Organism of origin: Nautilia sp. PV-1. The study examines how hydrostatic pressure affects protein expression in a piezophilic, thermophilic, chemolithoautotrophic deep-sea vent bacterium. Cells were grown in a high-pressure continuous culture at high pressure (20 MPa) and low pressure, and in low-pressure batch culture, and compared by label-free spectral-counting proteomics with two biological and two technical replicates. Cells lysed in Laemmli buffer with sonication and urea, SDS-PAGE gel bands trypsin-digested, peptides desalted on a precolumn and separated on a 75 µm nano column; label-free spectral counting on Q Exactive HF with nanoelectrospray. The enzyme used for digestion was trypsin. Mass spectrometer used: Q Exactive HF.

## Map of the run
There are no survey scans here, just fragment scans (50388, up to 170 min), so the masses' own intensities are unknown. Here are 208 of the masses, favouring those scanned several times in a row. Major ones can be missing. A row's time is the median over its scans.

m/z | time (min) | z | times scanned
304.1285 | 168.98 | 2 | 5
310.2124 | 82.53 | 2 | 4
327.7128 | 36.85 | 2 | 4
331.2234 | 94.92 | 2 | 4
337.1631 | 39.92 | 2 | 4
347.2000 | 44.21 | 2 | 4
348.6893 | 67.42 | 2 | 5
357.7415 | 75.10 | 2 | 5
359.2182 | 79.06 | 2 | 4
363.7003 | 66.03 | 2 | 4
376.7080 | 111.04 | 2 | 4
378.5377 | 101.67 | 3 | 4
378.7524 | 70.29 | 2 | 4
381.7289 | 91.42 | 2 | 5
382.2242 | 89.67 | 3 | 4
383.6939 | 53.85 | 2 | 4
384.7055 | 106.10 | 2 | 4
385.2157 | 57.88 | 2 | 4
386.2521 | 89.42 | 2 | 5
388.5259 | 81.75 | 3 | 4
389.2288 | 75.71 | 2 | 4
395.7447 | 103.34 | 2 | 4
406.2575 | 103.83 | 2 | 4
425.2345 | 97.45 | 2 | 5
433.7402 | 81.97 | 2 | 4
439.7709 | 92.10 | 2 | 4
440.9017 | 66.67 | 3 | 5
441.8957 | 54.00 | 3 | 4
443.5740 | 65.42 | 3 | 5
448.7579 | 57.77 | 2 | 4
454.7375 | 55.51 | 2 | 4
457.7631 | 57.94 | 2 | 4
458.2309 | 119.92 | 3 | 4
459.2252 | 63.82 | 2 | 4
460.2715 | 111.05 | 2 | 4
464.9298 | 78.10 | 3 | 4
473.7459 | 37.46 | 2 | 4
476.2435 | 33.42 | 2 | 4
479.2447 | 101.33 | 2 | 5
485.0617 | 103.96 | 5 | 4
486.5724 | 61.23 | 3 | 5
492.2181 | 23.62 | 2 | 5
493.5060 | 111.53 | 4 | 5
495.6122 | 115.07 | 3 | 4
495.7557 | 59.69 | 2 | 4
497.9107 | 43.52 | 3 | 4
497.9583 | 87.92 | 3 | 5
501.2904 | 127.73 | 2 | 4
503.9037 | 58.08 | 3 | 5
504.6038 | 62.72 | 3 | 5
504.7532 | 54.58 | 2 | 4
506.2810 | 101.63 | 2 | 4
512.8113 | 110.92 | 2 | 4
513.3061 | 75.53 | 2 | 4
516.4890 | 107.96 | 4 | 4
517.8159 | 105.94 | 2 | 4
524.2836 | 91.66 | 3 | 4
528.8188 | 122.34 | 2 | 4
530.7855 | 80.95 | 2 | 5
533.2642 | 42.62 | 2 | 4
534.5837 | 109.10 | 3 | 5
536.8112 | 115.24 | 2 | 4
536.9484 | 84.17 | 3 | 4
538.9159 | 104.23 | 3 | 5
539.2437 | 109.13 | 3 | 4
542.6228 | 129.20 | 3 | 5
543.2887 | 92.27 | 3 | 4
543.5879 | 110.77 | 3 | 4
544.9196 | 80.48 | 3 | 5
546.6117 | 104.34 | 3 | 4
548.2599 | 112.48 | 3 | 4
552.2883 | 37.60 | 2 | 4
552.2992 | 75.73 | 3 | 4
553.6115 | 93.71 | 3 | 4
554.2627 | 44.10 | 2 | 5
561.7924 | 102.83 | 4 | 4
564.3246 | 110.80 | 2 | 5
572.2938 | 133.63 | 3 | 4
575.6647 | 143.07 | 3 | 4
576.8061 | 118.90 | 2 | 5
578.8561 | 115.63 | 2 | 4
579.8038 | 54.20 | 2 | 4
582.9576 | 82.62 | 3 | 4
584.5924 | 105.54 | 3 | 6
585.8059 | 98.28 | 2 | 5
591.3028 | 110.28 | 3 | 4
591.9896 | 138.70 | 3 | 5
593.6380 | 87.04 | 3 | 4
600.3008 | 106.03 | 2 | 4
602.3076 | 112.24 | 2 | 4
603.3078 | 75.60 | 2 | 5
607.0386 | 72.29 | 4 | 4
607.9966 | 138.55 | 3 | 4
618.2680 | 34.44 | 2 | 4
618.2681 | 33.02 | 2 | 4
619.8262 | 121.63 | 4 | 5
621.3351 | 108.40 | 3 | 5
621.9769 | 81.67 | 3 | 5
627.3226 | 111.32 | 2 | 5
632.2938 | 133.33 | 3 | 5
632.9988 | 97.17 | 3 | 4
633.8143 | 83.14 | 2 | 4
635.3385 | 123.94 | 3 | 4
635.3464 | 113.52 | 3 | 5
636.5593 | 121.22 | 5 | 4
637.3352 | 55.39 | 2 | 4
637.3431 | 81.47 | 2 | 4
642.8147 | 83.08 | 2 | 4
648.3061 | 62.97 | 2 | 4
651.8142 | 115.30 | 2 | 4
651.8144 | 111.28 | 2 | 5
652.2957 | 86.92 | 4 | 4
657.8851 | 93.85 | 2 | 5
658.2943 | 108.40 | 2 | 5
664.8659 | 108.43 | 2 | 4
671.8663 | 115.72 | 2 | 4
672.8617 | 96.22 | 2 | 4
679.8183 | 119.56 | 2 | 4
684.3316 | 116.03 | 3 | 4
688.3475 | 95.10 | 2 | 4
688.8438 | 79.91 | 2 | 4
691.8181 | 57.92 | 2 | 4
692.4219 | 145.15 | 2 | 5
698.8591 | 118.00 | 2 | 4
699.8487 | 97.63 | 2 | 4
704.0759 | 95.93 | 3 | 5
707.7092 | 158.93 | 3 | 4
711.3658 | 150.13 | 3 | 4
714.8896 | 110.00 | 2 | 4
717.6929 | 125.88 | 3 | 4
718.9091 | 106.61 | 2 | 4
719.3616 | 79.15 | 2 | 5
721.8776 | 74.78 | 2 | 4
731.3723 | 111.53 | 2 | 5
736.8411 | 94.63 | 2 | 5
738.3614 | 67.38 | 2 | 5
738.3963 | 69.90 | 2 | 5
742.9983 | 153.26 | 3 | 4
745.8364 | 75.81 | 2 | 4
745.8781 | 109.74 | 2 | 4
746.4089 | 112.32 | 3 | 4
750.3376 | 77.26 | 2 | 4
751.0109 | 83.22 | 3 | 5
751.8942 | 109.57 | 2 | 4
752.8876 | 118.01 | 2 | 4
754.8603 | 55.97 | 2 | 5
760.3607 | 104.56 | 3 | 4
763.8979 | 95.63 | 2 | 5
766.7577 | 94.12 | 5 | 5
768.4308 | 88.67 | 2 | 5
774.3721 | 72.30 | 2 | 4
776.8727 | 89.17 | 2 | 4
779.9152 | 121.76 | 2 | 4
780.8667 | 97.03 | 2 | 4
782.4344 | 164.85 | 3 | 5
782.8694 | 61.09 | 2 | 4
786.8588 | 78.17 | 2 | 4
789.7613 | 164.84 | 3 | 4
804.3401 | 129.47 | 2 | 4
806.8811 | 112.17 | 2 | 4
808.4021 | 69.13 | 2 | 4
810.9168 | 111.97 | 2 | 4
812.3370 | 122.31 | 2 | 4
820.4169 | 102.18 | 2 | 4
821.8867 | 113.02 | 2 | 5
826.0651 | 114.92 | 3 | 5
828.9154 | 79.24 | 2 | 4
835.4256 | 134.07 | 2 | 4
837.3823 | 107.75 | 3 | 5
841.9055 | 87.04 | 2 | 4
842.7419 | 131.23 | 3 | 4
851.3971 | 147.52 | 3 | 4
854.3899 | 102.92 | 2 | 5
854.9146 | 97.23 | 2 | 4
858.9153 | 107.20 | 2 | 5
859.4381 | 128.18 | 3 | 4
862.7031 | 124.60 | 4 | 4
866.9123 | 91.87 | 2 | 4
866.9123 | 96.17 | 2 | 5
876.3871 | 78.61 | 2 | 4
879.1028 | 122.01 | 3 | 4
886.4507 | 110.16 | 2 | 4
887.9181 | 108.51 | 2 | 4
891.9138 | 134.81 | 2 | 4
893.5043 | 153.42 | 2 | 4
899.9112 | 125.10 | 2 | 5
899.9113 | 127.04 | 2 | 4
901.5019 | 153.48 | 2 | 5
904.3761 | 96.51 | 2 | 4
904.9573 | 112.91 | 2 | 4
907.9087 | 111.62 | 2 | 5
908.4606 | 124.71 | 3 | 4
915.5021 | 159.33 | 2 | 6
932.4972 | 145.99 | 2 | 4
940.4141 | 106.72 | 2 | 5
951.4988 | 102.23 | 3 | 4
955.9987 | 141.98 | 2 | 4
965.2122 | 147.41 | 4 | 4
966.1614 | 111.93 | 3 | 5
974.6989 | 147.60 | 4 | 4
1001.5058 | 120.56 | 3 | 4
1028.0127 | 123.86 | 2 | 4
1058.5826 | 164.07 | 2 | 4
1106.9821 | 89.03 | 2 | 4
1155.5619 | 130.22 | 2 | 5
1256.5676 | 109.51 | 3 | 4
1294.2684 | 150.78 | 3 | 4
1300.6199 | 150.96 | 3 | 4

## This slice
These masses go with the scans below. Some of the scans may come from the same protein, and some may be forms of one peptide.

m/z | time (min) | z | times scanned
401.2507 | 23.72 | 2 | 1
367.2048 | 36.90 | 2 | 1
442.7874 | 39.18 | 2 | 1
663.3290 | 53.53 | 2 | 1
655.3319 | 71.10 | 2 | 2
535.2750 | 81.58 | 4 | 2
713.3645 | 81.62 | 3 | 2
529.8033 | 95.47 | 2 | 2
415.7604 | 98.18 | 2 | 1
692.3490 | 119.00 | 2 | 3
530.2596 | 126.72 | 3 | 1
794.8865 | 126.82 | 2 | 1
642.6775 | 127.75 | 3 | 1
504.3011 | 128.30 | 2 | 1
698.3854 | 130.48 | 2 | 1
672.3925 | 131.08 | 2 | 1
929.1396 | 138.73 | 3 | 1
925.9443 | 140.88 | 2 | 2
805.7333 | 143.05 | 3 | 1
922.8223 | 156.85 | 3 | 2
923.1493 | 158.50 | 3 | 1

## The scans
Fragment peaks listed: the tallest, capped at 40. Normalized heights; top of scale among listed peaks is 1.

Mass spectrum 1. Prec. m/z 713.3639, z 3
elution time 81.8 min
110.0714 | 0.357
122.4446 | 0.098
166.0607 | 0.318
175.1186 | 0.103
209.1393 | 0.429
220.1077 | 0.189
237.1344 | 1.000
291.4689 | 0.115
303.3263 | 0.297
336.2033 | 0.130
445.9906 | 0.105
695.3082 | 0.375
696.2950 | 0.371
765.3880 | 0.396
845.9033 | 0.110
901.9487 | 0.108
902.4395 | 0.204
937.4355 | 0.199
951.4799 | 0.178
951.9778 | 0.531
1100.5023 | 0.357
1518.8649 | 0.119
What it could be:
  VHVLTHTLHYGN[+0.9840]GVFEGTR, probability 90%
Source protein: Branched-chain-amino-acid aminotransferase (ilvE, B9L6G0, Nautilia profundicola)
Fragment matches: b2 at 237.1344; a2 at 209.1393; y7 at 765.3880; imm. H at 110.0714; y10 at 1100.5023; y9 at 937.4355; y17 2+ at 951.4799; b3 at 336.2033; y16 2+ at 901.9487; y1 at 175.1186

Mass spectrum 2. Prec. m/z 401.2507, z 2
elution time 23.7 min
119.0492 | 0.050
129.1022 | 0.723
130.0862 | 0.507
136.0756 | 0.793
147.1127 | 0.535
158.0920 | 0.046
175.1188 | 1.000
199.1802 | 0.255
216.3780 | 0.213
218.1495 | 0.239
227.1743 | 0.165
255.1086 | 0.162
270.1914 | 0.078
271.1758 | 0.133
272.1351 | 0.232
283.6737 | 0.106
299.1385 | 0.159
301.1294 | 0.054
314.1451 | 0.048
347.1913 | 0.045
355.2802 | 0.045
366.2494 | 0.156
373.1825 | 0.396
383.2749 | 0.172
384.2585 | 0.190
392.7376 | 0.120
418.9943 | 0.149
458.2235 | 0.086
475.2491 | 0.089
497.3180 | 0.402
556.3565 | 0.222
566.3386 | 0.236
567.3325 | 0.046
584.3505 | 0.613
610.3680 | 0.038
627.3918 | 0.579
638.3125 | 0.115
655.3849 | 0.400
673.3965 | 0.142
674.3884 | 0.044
What it could be:
  RLLNSAK, probability 95%
Source protein: Branched-chain-amino-acid aminotransferase (ilvE, B9L6G0, Nautilia profundicola)
Fragment matches: y1-H2O at 129.1022; b5 at 584.3505; a6 at 627.3918; y1 at 147.1127; y1-NH3 at 130.0862; b4 at 497.3180; b6 at 655.3849; int. LL-CO at 199.1802; y2 at 218.1495; b5-H2O at 566.3386; a5 at 556.3565; b3 at 383.2749; int. LL at 227.1743; b3-NH3 at 366.2494; prec-NH3 2+ at 392.7376; b5-H2O 2+ at 283.6737; b2 at 270.1914; a3 at 355.2802

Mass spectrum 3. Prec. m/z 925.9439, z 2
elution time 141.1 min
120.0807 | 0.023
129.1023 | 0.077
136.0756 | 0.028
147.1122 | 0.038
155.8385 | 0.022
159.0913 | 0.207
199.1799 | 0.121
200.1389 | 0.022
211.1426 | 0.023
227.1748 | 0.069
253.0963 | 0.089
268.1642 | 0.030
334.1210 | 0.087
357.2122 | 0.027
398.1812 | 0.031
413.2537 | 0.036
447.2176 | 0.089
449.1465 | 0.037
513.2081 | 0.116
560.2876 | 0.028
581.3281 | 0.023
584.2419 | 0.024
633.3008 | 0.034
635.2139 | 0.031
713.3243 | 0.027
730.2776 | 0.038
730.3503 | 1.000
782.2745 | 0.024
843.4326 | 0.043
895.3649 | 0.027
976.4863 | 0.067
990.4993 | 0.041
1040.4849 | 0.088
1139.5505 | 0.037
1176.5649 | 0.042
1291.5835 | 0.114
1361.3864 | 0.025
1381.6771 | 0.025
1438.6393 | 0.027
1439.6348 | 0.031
What it could be:
  LIWM[+15.9949]DGEFIPWNDAK, probability 99%
Source protein: Branched-chain-amino-acid aminotransferase (ilvE, B9L6G0, Nautilia profundicola)
Fragment matches: y6 at 730.3503; imm. W at 159.0913; a2 at 199.1799; int. PWND at 513.2081; y11 at 1291.5835; y4 at 447.2176; int. WM[+15.9949] at 334.1210; y1-H2O at 129.1023; b2 at 227.1748; y7 at 843.4326; y10 at 1176.5649; y8 at 990.4993; y1 at 147.1122; int. WM[+15.9949]D at 449.1465; b3 at 413.2537; y5 at 633.3008; int. PWN at 398.1812; b4 at 560.2876; y6-NH3 at 713.3243; int. PWNDA at 584.2419; imm. F at 120.0807; int. IP at 211.1426; y2-H2O at 200.1389
Likely also present: ATIAIEIVPM[+15.9949]LC[+57.0215]GTAFK, 2+, precursor 925.99. Ions: b4 at 357.2122; y9 at 1040.4849; y10 at 1139.5505; y12 at 1381.6771

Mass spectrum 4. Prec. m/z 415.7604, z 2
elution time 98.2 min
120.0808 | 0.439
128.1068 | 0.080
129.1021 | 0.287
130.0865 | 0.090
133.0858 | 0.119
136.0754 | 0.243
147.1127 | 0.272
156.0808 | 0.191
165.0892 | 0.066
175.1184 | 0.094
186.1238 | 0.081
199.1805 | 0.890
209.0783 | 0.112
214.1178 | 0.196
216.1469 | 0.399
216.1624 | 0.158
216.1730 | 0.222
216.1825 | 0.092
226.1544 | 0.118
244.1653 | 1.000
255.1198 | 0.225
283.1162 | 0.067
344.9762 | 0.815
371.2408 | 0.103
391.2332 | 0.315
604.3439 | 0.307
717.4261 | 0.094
What it could be:
  LINVFPK, probability 90%
Source protein: Deoxyribonuclease, TatD family (NAMH_1201, B9LAD7, Nautilia profundicola)
Fragment matches: y2 at 244.1653; a2 at 199.1805; imm. F at 120.0808; y3 at 391.2332; y5 at 604.3439; y1-H2O at 129.1021; y1 at 147.1127; int. NV at 214.1178; y2-H2O at 226.1544; y6 at 717.4261; y1-NH3 at 130.0865; int. NV-CO at 186.1238

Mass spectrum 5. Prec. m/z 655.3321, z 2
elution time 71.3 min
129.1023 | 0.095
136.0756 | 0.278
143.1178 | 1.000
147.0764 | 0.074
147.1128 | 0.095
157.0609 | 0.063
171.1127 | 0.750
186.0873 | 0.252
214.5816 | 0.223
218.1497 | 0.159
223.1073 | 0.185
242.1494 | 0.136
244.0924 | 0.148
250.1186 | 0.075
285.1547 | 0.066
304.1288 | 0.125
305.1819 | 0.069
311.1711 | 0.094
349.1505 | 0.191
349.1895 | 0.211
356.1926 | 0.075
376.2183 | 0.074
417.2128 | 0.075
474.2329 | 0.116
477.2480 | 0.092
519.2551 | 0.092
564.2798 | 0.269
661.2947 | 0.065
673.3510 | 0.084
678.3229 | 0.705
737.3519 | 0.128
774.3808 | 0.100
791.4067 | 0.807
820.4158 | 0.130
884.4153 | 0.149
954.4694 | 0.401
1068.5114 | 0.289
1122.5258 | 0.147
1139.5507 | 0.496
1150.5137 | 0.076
What it could be:
  AVANYLNSQMAK, probability 99%
Source protein: Branched-chain-amino-acid aminotransferase (ilvE, B9L6G0, Nautilia profundicola)
Fragment matches: a2 at 143.1178; y7 at 791.4067; b2 at 171.1127; y6 at 678.3229; y10 at 1139.5507; y8 at 954.4694; y9 at 1068.5114; imm. Y at 136.0756; y5 at 564.2798; int. AN at 186.0873; y3 at 349.1895; int. ANY at 349.1505; y2 at 218.1497; y10-NH3 at 1122.5258; b3 at 242.1494; y7-NH3 at 774.3808; y1-H2O at 129.1023; y1 at 147.1128; b5 at 519.2551; y4 at 477.2480; b4 at 356.1926; int. VAN at 285.1547; y6-NH3 at 661.2947

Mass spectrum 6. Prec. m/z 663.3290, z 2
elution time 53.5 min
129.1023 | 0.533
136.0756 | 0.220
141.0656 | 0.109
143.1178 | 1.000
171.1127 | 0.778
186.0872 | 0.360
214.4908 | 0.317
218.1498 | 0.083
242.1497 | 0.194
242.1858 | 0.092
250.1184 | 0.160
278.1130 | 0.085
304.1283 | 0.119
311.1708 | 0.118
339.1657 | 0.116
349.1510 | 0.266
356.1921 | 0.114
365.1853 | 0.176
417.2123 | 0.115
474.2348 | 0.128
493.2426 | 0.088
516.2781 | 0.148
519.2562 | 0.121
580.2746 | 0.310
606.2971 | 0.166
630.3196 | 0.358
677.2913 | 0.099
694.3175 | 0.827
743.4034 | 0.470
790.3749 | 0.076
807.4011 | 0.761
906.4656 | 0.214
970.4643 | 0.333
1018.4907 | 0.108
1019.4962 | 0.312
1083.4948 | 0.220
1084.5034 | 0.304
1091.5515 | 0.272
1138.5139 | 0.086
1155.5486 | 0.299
Compared with scan 5, the neutral mass is about 15.99 Da heavier. Shared peaks include that scan's b2, b3, b4, b5 and y2. Shifted by that mass: that scan's y3 to 365.1853, y4 to 493.2426, y5 to 580.2746, y6 to 694.3175, y7 to 807.4011.
What it could be:
  AVANYLNSQM[+15.9949]AK, probability 99%
Source protein: Branched-chain-amino-acid aminotransferase (ilvE, B9L6G0, Nautilia profundicola)
Fragment matches: a2 at 143.1178; y6 at 694.3175; b2 at 171.1127; y7 at 807.4011; y1-H2O at 129.1023; y7-CH4SO at 743.4034; int. AN at 186.0872; y6-CH4SO at 630.3196; y8 at 970.4643; y5 at 580.2746; y9 at 1084.5034; y10 at 1155.5486; y10-CH4SO at 1091.5515; int. ANY at 349.1510; imm. Y at 136.0756; y8-CH4SO at 906.4656; b3 at 242.1497; y3 at 365.1853; int. NY-CO at 250.1184; y5-CH4SO at 516.2781; b5 at 519.2562; b4-NH3 at 339.1657; b4 at 356.1921; y6-NH3 at 677.2913; y4 at 493.2426; y10-NH3 at 1138.5139; int. NY at 278.1130; y2 at 218.1498; y7-NH3 at 790.3749

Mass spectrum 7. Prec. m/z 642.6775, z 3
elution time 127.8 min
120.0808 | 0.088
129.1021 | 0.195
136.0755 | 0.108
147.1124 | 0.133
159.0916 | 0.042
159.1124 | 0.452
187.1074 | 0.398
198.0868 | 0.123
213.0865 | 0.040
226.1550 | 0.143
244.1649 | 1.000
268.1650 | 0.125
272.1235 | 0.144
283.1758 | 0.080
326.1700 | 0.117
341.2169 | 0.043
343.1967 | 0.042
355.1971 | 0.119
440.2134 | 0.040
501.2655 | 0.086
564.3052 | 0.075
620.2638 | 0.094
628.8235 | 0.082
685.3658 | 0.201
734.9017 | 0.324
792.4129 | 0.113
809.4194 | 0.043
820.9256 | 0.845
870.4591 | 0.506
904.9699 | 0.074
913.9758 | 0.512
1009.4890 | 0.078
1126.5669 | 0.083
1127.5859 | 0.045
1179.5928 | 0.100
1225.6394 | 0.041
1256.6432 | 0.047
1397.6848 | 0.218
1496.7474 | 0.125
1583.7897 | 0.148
What it could be:
  VSVGDVLELDRIEGAEPK, probability 99%
Source protein: Large ribosomal subunit protein bL21 (rplU, B9L607, Nautilia profundicola)
Fragment matches: y2 at 244.1649; y15 2+ at 820.9256; y17 2+ at 913.9758; y16 2+ at 870.4591; a2 at 159.1124; b2 at 187.1074; y13 2+ at 734.9017; y12 2+ at 685.3658; y1-H2O at 129.1021; int. VGD at 272.1235; y2-H2O at 226.1550; y1 at 147.1124; b3-H2O at 268.1650; y3-H2O at 355.1971; y14 2+ at 792.4129; y5 at 501.2655; y11 2+ at 628.8235; y10 2+ at 564.3052; y17-H2O 2+ at 904.9699; y11 at 1256.6432; b4 at 343.1967; b5-H2O at 440.2134

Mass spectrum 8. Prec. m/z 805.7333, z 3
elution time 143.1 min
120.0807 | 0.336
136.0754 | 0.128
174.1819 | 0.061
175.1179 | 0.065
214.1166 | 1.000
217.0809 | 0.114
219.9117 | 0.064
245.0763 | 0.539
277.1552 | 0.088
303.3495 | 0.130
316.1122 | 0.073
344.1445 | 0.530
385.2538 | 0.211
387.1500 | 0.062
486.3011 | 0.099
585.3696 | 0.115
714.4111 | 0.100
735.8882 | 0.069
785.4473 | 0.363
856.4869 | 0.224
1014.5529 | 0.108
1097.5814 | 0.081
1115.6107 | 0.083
What it could be:
  DEVYIADEAFFTGTAAEVTPIR, probability 90%
Source protein: Branched-chain-amino-acid aminotransferase (ilvE, B9L6G0, Nautilia profundicola)
Fragment matches: b2 at 245.0763; b3 at 344.1445; y7 at 785.4473; imm. F at 120.0807; y8 at 856.4869; y3 at 385.2538; imm. Y at 136.0754; y5 at 585.3696; a2 at 217.0809; y10 at 1014.5529; y6 at 714.4111; y4 at 486.3011; int. YI at 277.1552; y11-H2O at 1097.5814; int. ADE at 316.1122; y1 at 175.1179; int. ADEA at 387.1500

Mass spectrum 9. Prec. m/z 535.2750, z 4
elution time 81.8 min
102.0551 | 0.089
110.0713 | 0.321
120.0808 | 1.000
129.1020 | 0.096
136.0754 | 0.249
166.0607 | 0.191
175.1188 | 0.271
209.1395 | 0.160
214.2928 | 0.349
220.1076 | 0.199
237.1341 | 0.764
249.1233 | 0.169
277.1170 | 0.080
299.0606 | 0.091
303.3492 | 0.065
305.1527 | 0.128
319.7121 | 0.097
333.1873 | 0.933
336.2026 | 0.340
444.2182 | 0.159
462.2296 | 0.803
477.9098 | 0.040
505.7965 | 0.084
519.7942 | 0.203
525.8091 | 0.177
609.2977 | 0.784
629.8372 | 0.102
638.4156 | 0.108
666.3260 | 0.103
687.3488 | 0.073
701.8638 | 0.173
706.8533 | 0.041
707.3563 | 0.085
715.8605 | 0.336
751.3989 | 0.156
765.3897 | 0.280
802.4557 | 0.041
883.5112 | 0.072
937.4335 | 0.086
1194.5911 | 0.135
Same neutral mass as scan 1, at another charge and at about the same time. Shared peaks include scan 1's b2, b3, y1, y7 and y9.
What it could be:
  VHVLTHTLHYGN[+0.9840]GVFEGTR, probability 99%
Source protein: Branched-chain-amino-acid aminotransferase (ilvE, B9L6G0, Nautilia profundicola)
Fragment matches: imm. F at 120.0808; y3 at 333.1873; y4 at 462.2296; y5 at 609.2977; b2 at 237.1341; b3 at 336.2026; b13 2+ at 715.8605; imm. H at 110.0713; y7 at 765.3897; y1 at 175.1188; imm. Y at 136.0754; b9 2+ at 519.7942; int. FE-CO at 249.1233; a2 at 209.1395; y4-H2O at 444.2182; y5 2+ at 305.1527; b11 2+ at 629.8372; imm. E at 102.0551; y9 at 937.4335; int. FE at 277.1170; b12 2+ at 687.3488; b8-H2O at 883.5112; b13-H2O 2+ at 706.8533

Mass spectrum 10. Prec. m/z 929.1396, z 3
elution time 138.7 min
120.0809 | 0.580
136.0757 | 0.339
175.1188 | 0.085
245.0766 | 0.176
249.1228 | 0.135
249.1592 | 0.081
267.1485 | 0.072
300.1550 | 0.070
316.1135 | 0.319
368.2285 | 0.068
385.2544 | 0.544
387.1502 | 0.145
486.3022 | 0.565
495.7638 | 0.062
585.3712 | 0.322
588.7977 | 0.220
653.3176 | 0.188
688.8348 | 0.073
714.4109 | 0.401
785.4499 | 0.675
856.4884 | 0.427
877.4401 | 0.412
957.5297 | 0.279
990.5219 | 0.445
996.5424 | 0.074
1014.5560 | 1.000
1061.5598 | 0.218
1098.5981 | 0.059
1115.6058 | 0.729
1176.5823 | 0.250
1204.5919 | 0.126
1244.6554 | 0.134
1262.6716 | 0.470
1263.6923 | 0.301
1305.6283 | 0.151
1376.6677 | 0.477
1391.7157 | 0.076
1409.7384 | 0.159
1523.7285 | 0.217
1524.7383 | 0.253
Relative to scan 8, the neutral mass is about 370.22 Da heavier. Recurring here: that scan's y1, y3, y4, y5, y6, y7, y8 and y10.
What it could be:
  ITRDEVYIADEAFFTGTAAEVTPIR, probability 99%
Source protein: Branched-chain-amino-acid aminotransferase (ilvE, B9L6G0, Nautilia profundicola)
Fragment matches: y10 at 1014.5560; y11 at 1115.6058; y7 at 785.4499; imm. F at 120.0809; y4 at 486.3022; y3 at 385.2544; b12 at 1376.6677; y12 at 1262.6716; b8 at 990.5219; y8 at 856.4884; b7 at 877.4401; y6 at 714.4109; imm. Y at 136.0757; y5 at 585.3712; int. ADE at 316.1135; y9 at 957.5297; b13 isotope at 1524.7383; b10 at 1176.5823; b10 2+ at 588.7977; b9 at 1061.5598; b13 at 1523.7285; b11 2+ at 653.3176; int. DE at 245.0766; y13 at 1409.7384; b11 at 1305.6283; int. ADEA at 387.1502; int. FT at 249.1228; y12-H2O at 1244.6554; y1 at 175.1188; y13-H2O at 1391.7157; y10-H2O at 996.5424; b12 2+ at 688.8348; int. IAD at 300.1550; y3-NH3 at 368.2285; b8 2+ at 495.7638

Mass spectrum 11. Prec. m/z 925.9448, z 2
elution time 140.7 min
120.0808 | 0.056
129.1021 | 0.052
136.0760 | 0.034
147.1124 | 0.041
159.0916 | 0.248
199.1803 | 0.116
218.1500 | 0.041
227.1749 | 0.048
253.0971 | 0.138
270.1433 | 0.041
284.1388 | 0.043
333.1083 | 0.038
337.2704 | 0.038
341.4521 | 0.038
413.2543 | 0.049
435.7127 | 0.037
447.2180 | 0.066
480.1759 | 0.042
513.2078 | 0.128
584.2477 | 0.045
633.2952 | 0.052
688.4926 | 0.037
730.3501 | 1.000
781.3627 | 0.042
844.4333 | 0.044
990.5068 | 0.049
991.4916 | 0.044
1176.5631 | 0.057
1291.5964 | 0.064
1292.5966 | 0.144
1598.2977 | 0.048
The same precursor as scan 3 and at about the same time. Shared peaks include that scan's b3, y1, y4, y5, y6, y8, y10 and y11.
What it could be:
  LIWM[+15.9949]DGEFIPWNDAK, probability 99%
Source protein: Branched-chain-amino-acid aminotransferase (ilvE, B9L6G0, Nautilia profundicola)
Fragment matches: y6 at 730.3501; imm. W at 159.0916; int. PWND at 513.2078; a2 at 199.1803; y4 at 447.2180; y11 at 1291.5964; y10 at 1176.5631; imm. F at 120.0808; y5 at 633.2952; y1-H2O at 129.1021; y8 at 990.5068; b3 at 413.2543; b2 at 227.1749; int. PWNDA at 584.2477; int. PW at 284.1388; y1 at 147.1124; y2 at 218.1500

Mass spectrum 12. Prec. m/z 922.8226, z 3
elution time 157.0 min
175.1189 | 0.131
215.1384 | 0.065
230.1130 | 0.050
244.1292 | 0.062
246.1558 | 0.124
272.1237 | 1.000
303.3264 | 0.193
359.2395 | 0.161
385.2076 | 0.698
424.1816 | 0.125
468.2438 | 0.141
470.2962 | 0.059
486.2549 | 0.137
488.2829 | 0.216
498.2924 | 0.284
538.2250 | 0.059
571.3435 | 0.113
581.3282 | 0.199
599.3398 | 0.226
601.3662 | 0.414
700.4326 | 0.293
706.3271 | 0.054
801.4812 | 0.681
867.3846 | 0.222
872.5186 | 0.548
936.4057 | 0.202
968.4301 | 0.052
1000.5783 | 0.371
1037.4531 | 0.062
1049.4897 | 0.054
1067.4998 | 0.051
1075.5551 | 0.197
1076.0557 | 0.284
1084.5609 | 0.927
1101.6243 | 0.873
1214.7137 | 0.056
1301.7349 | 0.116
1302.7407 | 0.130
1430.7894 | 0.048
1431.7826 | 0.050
What it could be:
  DGVLITPPNDNSLESITQATVLELAR, probability 99%
Source protein: Branched-chain-amino-acid aminotransferase (ilvE, B9L6G0, Nautilia profundicola)
Fragment matches: b3 at 272.1237; y20 2+ at 1084.5609; y10 at 1101.6243; b4 at 385.2076; y7 at 801.4812; y8 at 872.5186; y5 at 601.3662; y9 at 1000.5783; y6 at 700.4326; b5 at 498.2924; y20-NH3 2+ at 1076.0557; b6 at 599.3398; y4 at 488.2829; b6-H2O at 581.3282; y20-H2O 2+ at 1075.5551; y3 at 359.2395; y1 at 175.1189; y12 isotope at 1302.7407; int. PPND at 424.1816; y2 at 246.1558; y12 at 1301.7349; a6 at 571.3435; int. IT at 215.1384; a3 at 244.1292; int. PPNDN at 538.2250; a5 at 470.2962; y11 at 1214.7137; int. TQ at 230.1130; y13 isotope at 1431.7826; y13 at 1430.7894

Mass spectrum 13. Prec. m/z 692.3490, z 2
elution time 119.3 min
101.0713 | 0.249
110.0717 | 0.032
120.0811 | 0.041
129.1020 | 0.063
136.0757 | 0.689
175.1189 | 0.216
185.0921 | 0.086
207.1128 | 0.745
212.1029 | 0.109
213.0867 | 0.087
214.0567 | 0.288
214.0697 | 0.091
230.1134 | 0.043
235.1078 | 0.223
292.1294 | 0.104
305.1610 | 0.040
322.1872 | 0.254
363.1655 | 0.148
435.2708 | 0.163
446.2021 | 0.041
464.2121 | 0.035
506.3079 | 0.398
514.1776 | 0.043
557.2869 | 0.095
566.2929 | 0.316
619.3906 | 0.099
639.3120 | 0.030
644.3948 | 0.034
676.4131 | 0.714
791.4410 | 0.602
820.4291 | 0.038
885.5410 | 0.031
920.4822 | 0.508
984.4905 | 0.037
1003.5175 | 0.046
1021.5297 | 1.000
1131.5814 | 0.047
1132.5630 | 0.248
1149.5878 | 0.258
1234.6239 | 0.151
What it could be:
  AYQTEDGLAIFR, probability 99%
Source protein: Branched-chain-amino-acid aminotransferase (ilvE, B9L6G0, Nautilia profundicola)
Fragment matches: y9 at 1021.5297; a2 at 207.1128; y6 at 676.4131; imm. Y at 136.0757; y7 at 791.4410; y8 at 920.4822; y4 at 506.3079; y10-H2O 2+ at 566.2929; y10 at 1149.5878; y2 at 322.1872; imm. Q at 101.0713; y10-NH3 at 1132.5630; b2 at 235.1078; y1 at 175.1189; y3 at 435.2708; b3 at 363.1655; int. QT-H2O at 212.1029; int. YQ at 292.1294; y5 at 619.3906; y10-H2O at 1131.5814; y9-H2O at 1003.5175; int. QT at 230.1134; imm. F at 120.0811; b4-H2O at 446.2021; y2-NH3 at 305.1610; b4 at 464.2121

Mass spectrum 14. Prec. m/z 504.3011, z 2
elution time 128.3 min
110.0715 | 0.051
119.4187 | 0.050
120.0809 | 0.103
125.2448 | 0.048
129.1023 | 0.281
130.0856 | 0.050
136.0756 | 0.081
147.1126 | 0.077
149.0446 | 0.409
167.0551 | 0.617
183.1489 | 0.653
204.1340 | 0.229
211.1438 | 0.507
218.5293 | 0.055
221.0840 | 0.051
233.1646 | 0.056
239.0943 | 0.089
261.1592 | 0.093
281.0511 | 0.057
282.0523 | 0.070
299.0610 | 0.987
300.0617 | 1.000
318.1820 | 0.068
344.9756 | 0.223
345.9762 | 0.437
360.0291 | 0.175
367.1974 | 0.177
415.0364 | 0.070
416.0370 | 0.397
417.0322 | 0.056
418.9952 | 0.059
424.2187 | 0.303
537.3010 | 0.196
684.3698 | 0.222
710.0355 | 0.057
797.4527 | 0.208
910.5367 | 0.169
What it could be:
  PLIFLGYGK, probability 99%
Source protein: Branched-chain-amino-acid aminotransferase (ilvE, B9L6G0, Nautilia profundicola)
Fragment matches: a2 at 183.1489; b2 at 211.1438; y4 at 424.2187; y1-H2O at 129.1023; y2 at 204.1340; y6 at 684.3698; y7 at 797.4527; y5 at 537.3010; y3 at 367.1974; y8 at 910.5367; imm. F at 120.0809; imm. Y at 136.0756; y1 at 147.1126; int. FLG at 318.1820; y1-NH3 at 130.0856

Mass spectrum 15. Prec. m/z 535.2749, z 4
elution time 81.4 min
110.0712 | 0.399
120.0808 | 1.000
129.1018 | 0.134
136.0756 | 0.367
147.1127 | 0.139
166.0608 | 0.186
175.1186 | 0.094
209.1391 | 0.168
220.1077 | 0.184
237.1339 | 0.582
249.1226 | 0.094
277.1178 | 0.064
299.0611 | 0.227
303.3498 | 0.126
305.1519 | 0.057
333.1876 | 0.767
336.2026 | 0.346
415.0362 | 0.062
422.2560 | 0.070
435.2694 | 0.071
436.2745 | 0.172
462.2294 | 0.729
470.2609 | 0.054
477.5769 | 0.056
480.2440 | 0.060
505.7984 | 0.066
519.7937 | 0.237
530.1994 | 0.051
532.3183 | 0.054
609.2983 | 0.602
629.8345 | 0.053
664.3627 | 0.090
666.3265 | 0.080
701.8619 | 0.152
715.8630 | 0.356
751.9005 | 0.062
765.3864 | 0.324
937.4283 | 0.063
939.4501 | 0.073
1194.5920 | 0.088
The same precursor as scan 9 and at about the same time. The peaks in common include that scan's b13 2+, y1, y3, y4, y5, y5 2+, y7 and y9.
What it could be:
  VHVLTHTLHYGN[+0.9840]GVFEGTR, probability 90%
Source protein: Branched-chain-amino-acid aminotransferase (ilvE, B9L6G0, Nautilia profundicola)
Fragment matches: imm. F at 120.0808; y3 at 333.1876; y4 at 462.2294; y5 at 609.2983; b2 at 237.1339; imm. H at 110.0712; imm. Y at 136.0756; b13 2+ at 715.8630; b3 at 336.2026; y7 at 765.3864; b9 2+ at 519.7937; a2 at 209.1391; y1 at 175.1186; int. FE-CO at 249.1226; int. FE at 277.1178; y9 at 937.4283; y5 2+ at 305.1519; b13 3+ at 477.5769; b5-H2O at 532.3183; b11 2+ at 629.8345

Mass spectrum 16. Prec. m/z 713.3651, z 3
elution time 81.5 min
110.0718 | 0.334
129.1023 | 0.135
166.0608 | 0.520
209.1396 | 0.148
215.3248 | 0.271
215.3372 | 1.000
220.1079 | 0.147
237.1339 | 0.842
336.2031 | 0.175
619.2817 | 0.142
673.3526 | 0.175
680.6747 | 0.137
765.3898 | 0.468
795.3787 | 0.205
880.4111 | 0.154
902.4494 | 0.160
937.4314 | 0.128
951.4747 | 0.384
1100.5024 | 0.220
Same neutral mass as scan 9, in a different charge state and at about the same time. Shared peaks include scan 9's b2, b3, y7 and y9.
What it could be:
  VHVLTHTLHYGN[+0.9840]GVFEGTR, probability 90%
Source protein: Branched-chain-amino-acid aminotransferase (ilvE, B9L6G0, Nautilia profundicola)
Fragment matches: b2 at 237.1339; y7 at 765.3898; y17 2+ at 951.4747; imm. H at 110.0718; y10 at 1100.5024; b3 at 336.2031; y8 at 880.4111; a2 at 209.1396; y11 2+ at 619.2817; y9 at 937.4314

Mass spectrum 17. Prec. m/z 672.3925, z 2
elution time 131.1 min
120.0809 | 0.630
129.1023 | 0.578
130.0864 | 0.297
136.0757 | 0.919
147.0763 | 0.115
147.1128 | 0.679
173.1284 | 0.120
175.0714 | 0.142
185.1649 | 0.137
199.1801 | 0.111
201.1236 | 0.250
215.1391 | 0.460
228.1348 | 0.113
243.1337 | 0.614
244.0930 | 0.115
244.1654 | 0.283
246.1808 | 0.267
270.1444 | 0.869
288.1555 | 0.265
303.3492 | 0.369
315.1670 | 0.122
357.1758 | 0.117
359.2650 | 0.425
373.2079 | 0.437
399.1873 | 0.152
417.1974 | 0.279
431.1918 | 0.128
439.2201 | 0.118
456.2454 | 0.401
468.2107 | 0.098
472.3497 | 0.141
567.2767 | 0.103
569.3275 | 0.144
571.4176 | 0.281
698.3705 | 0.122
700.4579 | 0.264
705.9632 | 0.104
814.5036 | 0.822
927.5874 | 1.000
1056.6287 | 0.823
What it could be:
  SSIELNEVLLVK, probability 99%
Source protein: Large ribosomal subunit protein bL21 (rplU, B9L607, Nautilia profundicola)
Fragment matches: y8 at 927.5874; b3-H2O at 270.1444; y9 at 1056.6287; y7 at 814.5036; y1 at 147.1128; int. IE at 243.1337; y1-H2O at 129.1023; int. IE-CO at 215.1391; y3 at 359.2650; int. LNEV at 456.2454; y1-NH3 at 130.0864; y5 at 571.4176; b4 at 417.1974; y2 at 246.1808; b3 at 288.1555; y6 at 700.4579; int. SI at 201.1236; b4-H2O at 399.1873; b2 at 175.0714; y4 at 472.3497; int. SI-CO at 173.1284; int. ELN at 357.1758; a2 at 147.0763; int. NE at 244.0930; int. LN at 228.1348

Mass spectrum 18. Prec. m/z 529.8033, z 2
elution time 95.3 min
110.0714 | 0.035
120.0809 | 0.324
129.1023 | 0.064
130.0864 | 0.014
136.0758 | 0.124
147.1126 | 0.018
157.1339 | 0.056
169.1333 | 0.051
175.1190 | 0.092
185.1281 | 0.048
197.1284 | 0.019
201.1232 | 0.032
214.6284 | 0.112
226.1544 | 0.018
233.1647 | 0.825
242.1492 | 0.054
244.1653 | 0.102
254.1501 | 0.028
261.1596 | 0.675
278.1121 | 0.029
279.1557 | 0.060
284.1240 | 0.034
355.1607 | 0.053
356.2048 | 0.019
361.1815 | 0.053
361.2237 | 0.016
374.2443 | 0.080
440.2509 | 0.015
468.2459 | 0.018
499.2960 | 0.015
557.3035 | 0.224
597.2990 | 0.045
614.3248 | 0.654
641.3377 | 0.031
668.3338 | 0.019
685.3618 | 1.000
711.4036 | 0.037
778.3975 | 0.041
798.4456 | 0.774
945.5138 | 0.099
What it could be: no reliable match

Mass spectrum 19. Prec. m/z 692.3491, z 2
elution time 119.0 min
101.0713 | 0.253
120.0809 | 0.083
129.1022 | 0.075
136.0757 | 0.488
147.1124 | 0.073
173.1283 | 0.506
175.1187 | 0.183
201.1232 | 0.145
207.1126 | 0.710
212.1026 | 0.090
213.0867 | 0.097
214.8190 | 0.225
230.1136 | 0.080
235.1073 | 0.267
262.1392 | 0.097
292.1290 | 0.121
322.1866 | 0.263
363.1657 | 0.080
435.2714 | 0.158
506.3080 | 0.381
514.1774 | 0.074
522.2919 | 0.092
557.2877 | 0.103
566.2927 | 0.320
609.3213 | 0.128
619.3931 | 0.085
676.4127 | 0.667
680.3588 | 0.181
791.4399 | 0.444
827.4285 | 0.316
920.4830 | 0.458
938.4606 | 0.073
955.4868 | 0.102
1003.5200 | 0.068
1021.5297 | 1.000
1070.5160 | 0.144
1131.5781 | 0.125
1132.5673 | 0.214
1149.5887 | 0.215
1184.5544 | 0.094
Same precursor as scan 13 and at about the same time. The peaks in common include scan 13's y3, y4, y5, y6, y7, y8, y9 and y10.
What it could be:
  AYQTEDGLAIFR, probability 99%
Source protein: Branched-chain-amino-acid aminotransferase (ilvE, B9L6G0, Nautilia profundicola)
Fragment matches: y9 at 1021.5297; a2 at 207.1126; y6 at 676.4127; imm. Y at 136.0757; y8 at 920.4830; y7 at 791.4399; y4 at 506.3080; y10-H2O 2+ at 566.2927; b2 at 235.1073; y2 at 322.1866; imm. Q at 101.0713; y10 at 1149.5887; y10-NH3 at 1132.5673; y1 at 175.1187; y3 at 435.2714; y10-H2O at 1131.5781; int. YQ at 292.1290; int. QT-H2O at 212.1026; y5 at 619.3931; imm. F at 120.0809; int. QT at 230.1136; b3 at 363.1657; y9-H2O at 1003.5200

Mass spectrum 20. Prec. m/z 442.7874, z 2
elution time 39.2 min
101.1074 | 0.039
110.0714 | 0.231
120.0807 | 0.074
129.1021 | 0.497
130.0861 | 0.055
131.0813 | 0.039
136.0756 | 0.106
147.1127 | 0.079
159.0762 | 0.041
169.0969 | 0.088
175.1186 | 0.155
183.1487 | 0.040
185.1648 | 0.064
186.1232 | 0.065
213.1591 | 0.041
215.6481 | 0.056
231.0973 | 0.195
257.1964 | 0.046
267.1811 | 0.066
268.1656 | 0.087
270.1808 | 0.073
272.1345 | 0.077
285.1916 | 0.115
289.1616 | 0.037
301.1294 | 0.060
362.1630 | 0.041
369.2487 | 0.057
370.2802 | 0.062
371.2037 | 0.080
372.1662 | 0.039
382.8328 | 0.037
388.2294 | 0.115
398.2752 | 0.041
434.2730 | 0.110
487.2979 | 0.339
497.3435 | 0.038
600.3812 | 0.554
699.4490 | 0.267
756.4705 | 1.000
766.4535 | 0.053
What it could be:
  KGVIVVNR, probability 60%
  KGIVVVNR, probability 15%
The peaks leave doubt about the order of one residue pair.
Fragment matches for the first candidate: y7 at 756.4705; y5 at 600.3812; y4 at 487.2979; y6 at 699.4490; y1 at 175.1186; y3 at 388.2294; b3 at 285.1916; prec-NH3 2+ at 434.2730; b2-NH3 at 169.0969; b3-NH3 at 268.1656; y3-NH3 at 371.2037; y2-NH3 at 272.1345; int. GVI at 270.1808; b3-H2O at 267.1811; b2 at 186.1232; int. VI-CO at 185.1648; a4 at 370.2802; int. GVIV at 369.2487; a3 at 257.1964; b4 at 398.2752; int. VI at 213.1591; a1 at 101.1074; b5 at 497.3435; y2 at 289.1616

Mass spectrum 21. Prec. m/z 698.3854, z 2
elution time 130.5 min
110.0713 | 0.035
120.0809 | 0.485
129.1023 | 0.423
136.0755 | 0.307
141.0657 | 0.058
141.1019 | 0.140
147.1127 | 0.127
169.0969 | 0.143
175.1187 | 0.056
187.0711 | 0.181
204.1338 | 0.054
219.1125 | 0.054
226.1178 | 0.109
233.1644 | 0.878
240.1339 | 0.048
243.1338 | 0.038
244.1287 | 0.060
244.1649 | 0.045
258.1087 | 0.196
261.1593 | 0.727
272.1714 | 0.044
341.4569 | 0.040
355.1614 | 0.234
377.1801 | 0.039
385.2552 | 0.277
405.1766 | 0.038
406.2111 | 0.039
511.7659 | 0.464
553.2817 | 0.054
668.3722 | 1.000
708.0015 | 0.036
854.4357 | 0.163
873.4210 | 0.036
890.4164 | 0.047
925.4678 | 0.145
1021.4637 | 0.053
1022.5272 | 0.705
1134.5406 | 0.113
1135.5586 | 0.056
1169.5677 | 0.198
What it could be:
  FIIPAADPADLPR, probability 99%
Source protein: Deoxyribonuclease, TatD family (NAMH_1201, B9LAD7, Nautilia profundicola)
Fragment matches: y6 at 668.3722; a2 at 233.1644; b2 at 261.1593; y10 at 1022.5272; imm. F at 120.0809; y10 2+ at 511.7659; y3 at 385.2552; int. PAAD at 355.1614; y8 at 854.4357; y9 at 925.4678; int. PA at 169.0969; int. PA-CO at 141.1019; y1 at 175.1187; int. PAA at 240.1339; y2 at 272.1714
Likely also present: ADAFIYDKPYNELFMAGK, 3+, precursor 698.34. Ions: y1 at 147.1127; b2 at 187.0711; y2 at 204.1338; b3 at 258.1087; b4 at 405.1766; y4 at 406.2111; y5 at 553.2817; y10 at 1169.5677

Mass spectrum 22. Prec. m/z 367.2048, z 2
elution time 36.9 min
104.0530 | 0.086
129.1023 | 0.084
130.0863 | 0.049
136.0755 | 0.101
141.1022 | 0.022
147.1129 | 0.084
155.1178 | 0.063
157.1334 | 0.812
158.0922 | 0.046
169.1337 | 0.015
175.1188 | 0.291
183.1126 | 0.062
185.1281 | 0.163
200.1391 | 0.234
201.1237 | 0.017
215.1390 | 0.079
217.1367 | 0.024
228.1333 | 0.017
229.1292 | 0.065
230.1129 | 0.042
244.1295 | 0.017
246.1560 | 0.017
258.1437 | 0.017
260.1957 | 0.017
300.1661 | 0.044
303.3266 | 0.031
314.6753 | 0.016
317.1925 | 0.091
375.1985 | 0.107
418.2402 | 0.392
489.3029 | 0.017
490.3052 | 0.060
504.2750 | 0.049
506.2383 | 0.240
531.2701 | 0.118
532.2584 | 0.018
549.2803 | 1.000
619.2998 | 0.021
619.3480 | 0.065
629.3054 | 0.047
What it could be:
  AIMTAAR, probability 99%
Source protein: Probable transcriptional regulatory protein NAMH_0626 (NAMH_0626, B9L8T4, Nautilia profundicola)
Fragment matches: y5 at 549.2803; a2 at 157.1334; y4 at 418.2402; y1 at 175.1188; b2 at 185.1281; y5-H2O at 531.2701; y3 at 317.1925; imm. M at 104.0530; y2-NH3 at 229.1292; y1-NH3 at 158.0922; y3-NH3 at 300.1661; y5-NH3 at 532.2584; int. TAA at 244.1295; y2 at 246.1560

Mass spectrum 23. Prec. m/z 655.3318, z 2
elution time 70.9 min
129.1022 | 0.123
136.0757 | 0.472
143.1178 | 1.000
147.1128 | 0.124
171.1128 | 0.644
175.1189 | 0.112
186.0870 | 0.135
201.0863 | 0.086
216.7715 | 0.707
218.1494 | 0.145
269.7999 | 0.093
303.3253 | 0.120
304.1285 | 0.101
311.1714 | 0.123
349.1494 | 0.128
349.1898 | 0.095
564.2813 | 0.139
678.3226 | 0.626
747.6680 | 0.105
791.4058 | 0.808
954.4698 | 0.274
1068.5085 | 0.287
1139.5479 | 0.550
Same precursor as scan 5 and at about the same time. The peaks in common include that scan's y2, y3, y5, y6, y7, y8, y9 and y10.
What it could be:
  AVANYLNSQMAK, probability 99%
Source protein: Branched-chain-amino-acid aminotransferase (ilvE, B9L6G0, Nautilia profundicola)
Fragment matches: a2 at 143.1178; y7 at 791.4058; b2 at 171.1128; y6 at 678.3226; y10 at 1139.5479; imm. Y at 136.0757; y9 at 1068.5085; y8 at 954.4698; y2 at 218.1494; y5 at 564.2813; int. AN at 186.0870; int. ANY at 349.1494; y1 at 147.1128; y1-H2O at 129.1022; y3 at 349.1898

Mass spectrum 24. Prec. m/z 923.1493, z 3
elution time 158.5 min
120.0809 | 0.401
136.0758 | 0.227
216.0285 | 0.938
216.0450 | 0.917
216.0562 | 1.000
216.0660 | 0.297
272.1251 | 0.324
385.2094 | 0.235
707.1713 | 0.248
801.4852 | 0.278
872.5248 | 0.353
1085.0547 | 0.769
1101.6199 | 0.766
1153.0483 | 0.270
What it could be:
  DGVLITPPNDN[+0.9840]SLESITQATVLELAR, probability 30%
  DGVLITPPN[+0.9840]DNSLESITQATVLELAR, probability 30%
Source protein: Branched-chain-amino-acid aminotransferase (ilvE, B9L6G0, Nautilia profundicola), if the peptide is right
Fragment matches for the first candidate: y20 2+ at 1085.0547; y10 at 1101.6199; y8 at 872.5248; b3 at 272.1251; y7 at 801.4852; b4 at 385.2094

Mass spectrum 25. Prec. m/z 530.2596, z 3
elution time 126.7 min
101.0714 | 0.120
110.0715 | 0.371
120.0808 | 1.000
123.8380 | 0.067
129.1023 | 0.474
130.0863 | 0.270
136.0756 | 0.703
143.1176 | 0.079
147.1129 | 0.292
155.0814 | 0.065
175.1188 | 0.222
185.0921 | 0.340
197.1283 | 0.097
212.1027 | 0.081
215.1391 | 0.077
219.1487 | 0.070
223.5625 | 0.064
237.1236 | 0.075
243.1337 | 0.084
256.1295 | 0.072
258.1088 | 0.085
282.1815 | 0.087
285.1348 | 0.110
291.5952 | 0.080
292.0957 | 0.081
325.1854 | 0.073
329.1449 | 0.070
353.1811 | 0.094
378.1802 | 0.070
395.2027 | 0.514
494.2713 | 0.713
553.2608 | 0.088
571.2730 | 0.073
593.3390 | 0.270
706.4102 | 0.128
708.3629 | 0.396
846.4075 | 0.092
What it could be:
  ELQEAYFDVVYGR, probability 99%
Source protein: Branched-chain-amino-acid aminotransferase (ilvE, B9L6G0, Nautilia profundicola)
Fragment matches: imm. F at 120.0808; y4 at 494.2713; imm. Y at 136.0756; y3 at 395.2027; y6 at 708.3629; y5 at 593.3390; y1 at 175.1188; imm. Q at 101.0714; b3-H2O at 353.1811; b5-H2O at 553.2608; int. QE at 258.1088; b2 at 243.1337; a2 at 215.1391; b5 at 571.2730; y3-NH3 at 378.1802; int. QEA at 329.1449

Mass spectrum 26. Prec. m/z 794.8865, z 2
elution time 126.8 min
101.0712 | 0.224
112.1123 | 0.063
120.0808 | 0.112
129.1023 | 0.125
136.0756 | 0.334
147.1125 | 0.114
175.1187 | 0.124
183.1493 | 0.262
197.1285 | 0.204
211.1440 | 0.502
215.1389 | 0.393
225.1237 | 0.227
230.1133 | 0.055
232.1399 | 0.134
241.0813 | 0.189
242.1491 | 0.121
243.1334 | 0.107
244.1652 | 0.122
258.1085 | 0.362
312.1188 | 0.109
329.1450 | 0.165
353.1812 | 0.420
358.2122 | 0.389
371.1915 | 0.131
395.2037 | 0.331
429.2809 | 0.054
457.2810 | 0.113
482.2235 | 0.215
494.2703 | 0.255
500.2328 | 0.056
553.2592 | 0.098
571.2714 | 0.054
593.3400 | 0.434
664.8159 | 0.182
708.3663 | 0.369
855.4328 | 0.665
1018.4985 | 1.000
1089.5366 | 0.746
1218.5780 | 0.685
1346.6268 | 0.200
The same neutral mass as scan 25, in a different charge state and at about the same time. Recurring here: scan 25's b2, b5, y1, y3, y4, y5 and y6.
What it could be:
  ELQEAYFDVVYGR, probability 99%
Source protein: Branched-chain-amino-acid aminotransferase (ilvE, B9L6G0, Nautilia profundicola)
Fragment matches: y8 at 1018.4985; y9 at 1089.5366; y10 at 1218.5780; y7 at 855.4328; y5 at 593.3400; b3-H2O at 353.1812; a2 at 215.1389; y6 at 708.3663; int. QE at 258.1085; imm. Y at 136.0756; y3 at 395.2037; y4 at 494.2703; b2-H2O at 225.1237; imm. Q at 101.0712; b4-H2O at 482.2235; y11 at 1346.6268; y11-H2O 2+ at 664.8159; int. QEA at 329.1450; y2 at 232.1399; b3 at 371.1915; y1 at 175.1187; int. LQ at 242.1491; imm. F at 120.0808; b2 at 243.1334; b5-H2O at 553.2592; b4 at 500.2328; int. QE-CO at 230.1133; b5 at 571.2714

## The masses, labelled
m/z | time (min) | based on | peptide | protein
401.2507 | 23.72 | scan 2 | RLLNSAK | ilvE
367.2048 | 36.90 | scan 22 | AIMTAAR | NAMH_0626
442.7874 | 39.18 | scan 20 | KGVIVVNR (uncertain) | -
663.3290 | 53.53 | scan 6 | AVANYLNSQM[+15.9949]AK | ilvE
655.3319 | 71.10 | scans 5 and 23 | AVANYLNSQMAK | ilvE
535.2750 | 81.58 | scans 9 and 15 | VHVLTHTLHYGN[+0.9840]GVFEGTR | ilvE
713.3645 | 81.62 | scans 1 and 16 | VHVLTHTLHYGN[+0.9840]GVFEGTR | ilvE
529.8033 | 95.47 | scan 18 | not assigned | -
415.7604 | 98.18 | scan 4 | LINVFPK | Deoxyribonuclease, TatD family (B9LAD7)
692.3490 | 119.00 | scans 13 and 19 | AYQTEDGLAIFR | ilvE
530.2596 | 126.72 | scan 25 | ELQEAYFDVVYGR | ilvE
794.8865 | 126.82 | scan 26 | ELQEAYFDVVYGR | ilvE
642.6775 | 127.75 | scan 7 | VSVGDVLELDRIEGAEPK | rplU
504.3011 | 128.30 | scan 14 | PLIFLGYGK | ilvE
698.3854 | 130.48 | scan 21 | FIIPAADPADLPR | Deoxyribonuclease, TatD family (B9LAD7)
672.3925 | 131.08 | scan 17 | SSIELNEVLLVK | rplU
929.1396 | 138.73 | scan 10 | ITRDEVYIADEAFFTGTAAEVTPIR | ilvE
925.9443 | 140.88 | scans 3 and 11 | LIWM[+15.9949]DGEFIPWNDAK | ilvE
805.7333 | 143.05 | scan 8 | DEVYIADEAFFTGTAAEVTPIR | ilvE
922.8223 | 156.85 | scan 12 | DGVLITPPNDNSLESITQATVLELAR | ilvE
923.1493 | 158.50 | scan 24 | DGVLITPPNDN[+0.9840]SLESITQATVLELAR (only a guess) | ilvE, if the peptide is right

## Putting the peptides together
- Scans 1, 2, 3, 5, 6, 8, 9, 10, 11, 12, 13, 14, 15, 16, 19, 23, 25 and 26: 10 peptides of Branched-chain-amino-acid aminotransferase (ilvE, B9L6G0, Nautilia profundicola). These scans cover residues 6-51, 58-64, 98-106, 159-170, 203-228, 239-263 and 281-293 of its 304 residues. Scan 24 may belong here too.
- Scans 4 and 21: 2 peptides of Deoxyribonuclease, TatD family (NAMH_1201, B9LAD7, Nautilia profundicola). These scans cover residues 33-45 and 181-187 of its 249 residues.
- Scans 7 and 17: 2 peptides of Large ribosomal subunit protein bL21 (rplU, B9L607, Nautilia profundicola). These scans cover residues 14-43 of its 103 residues.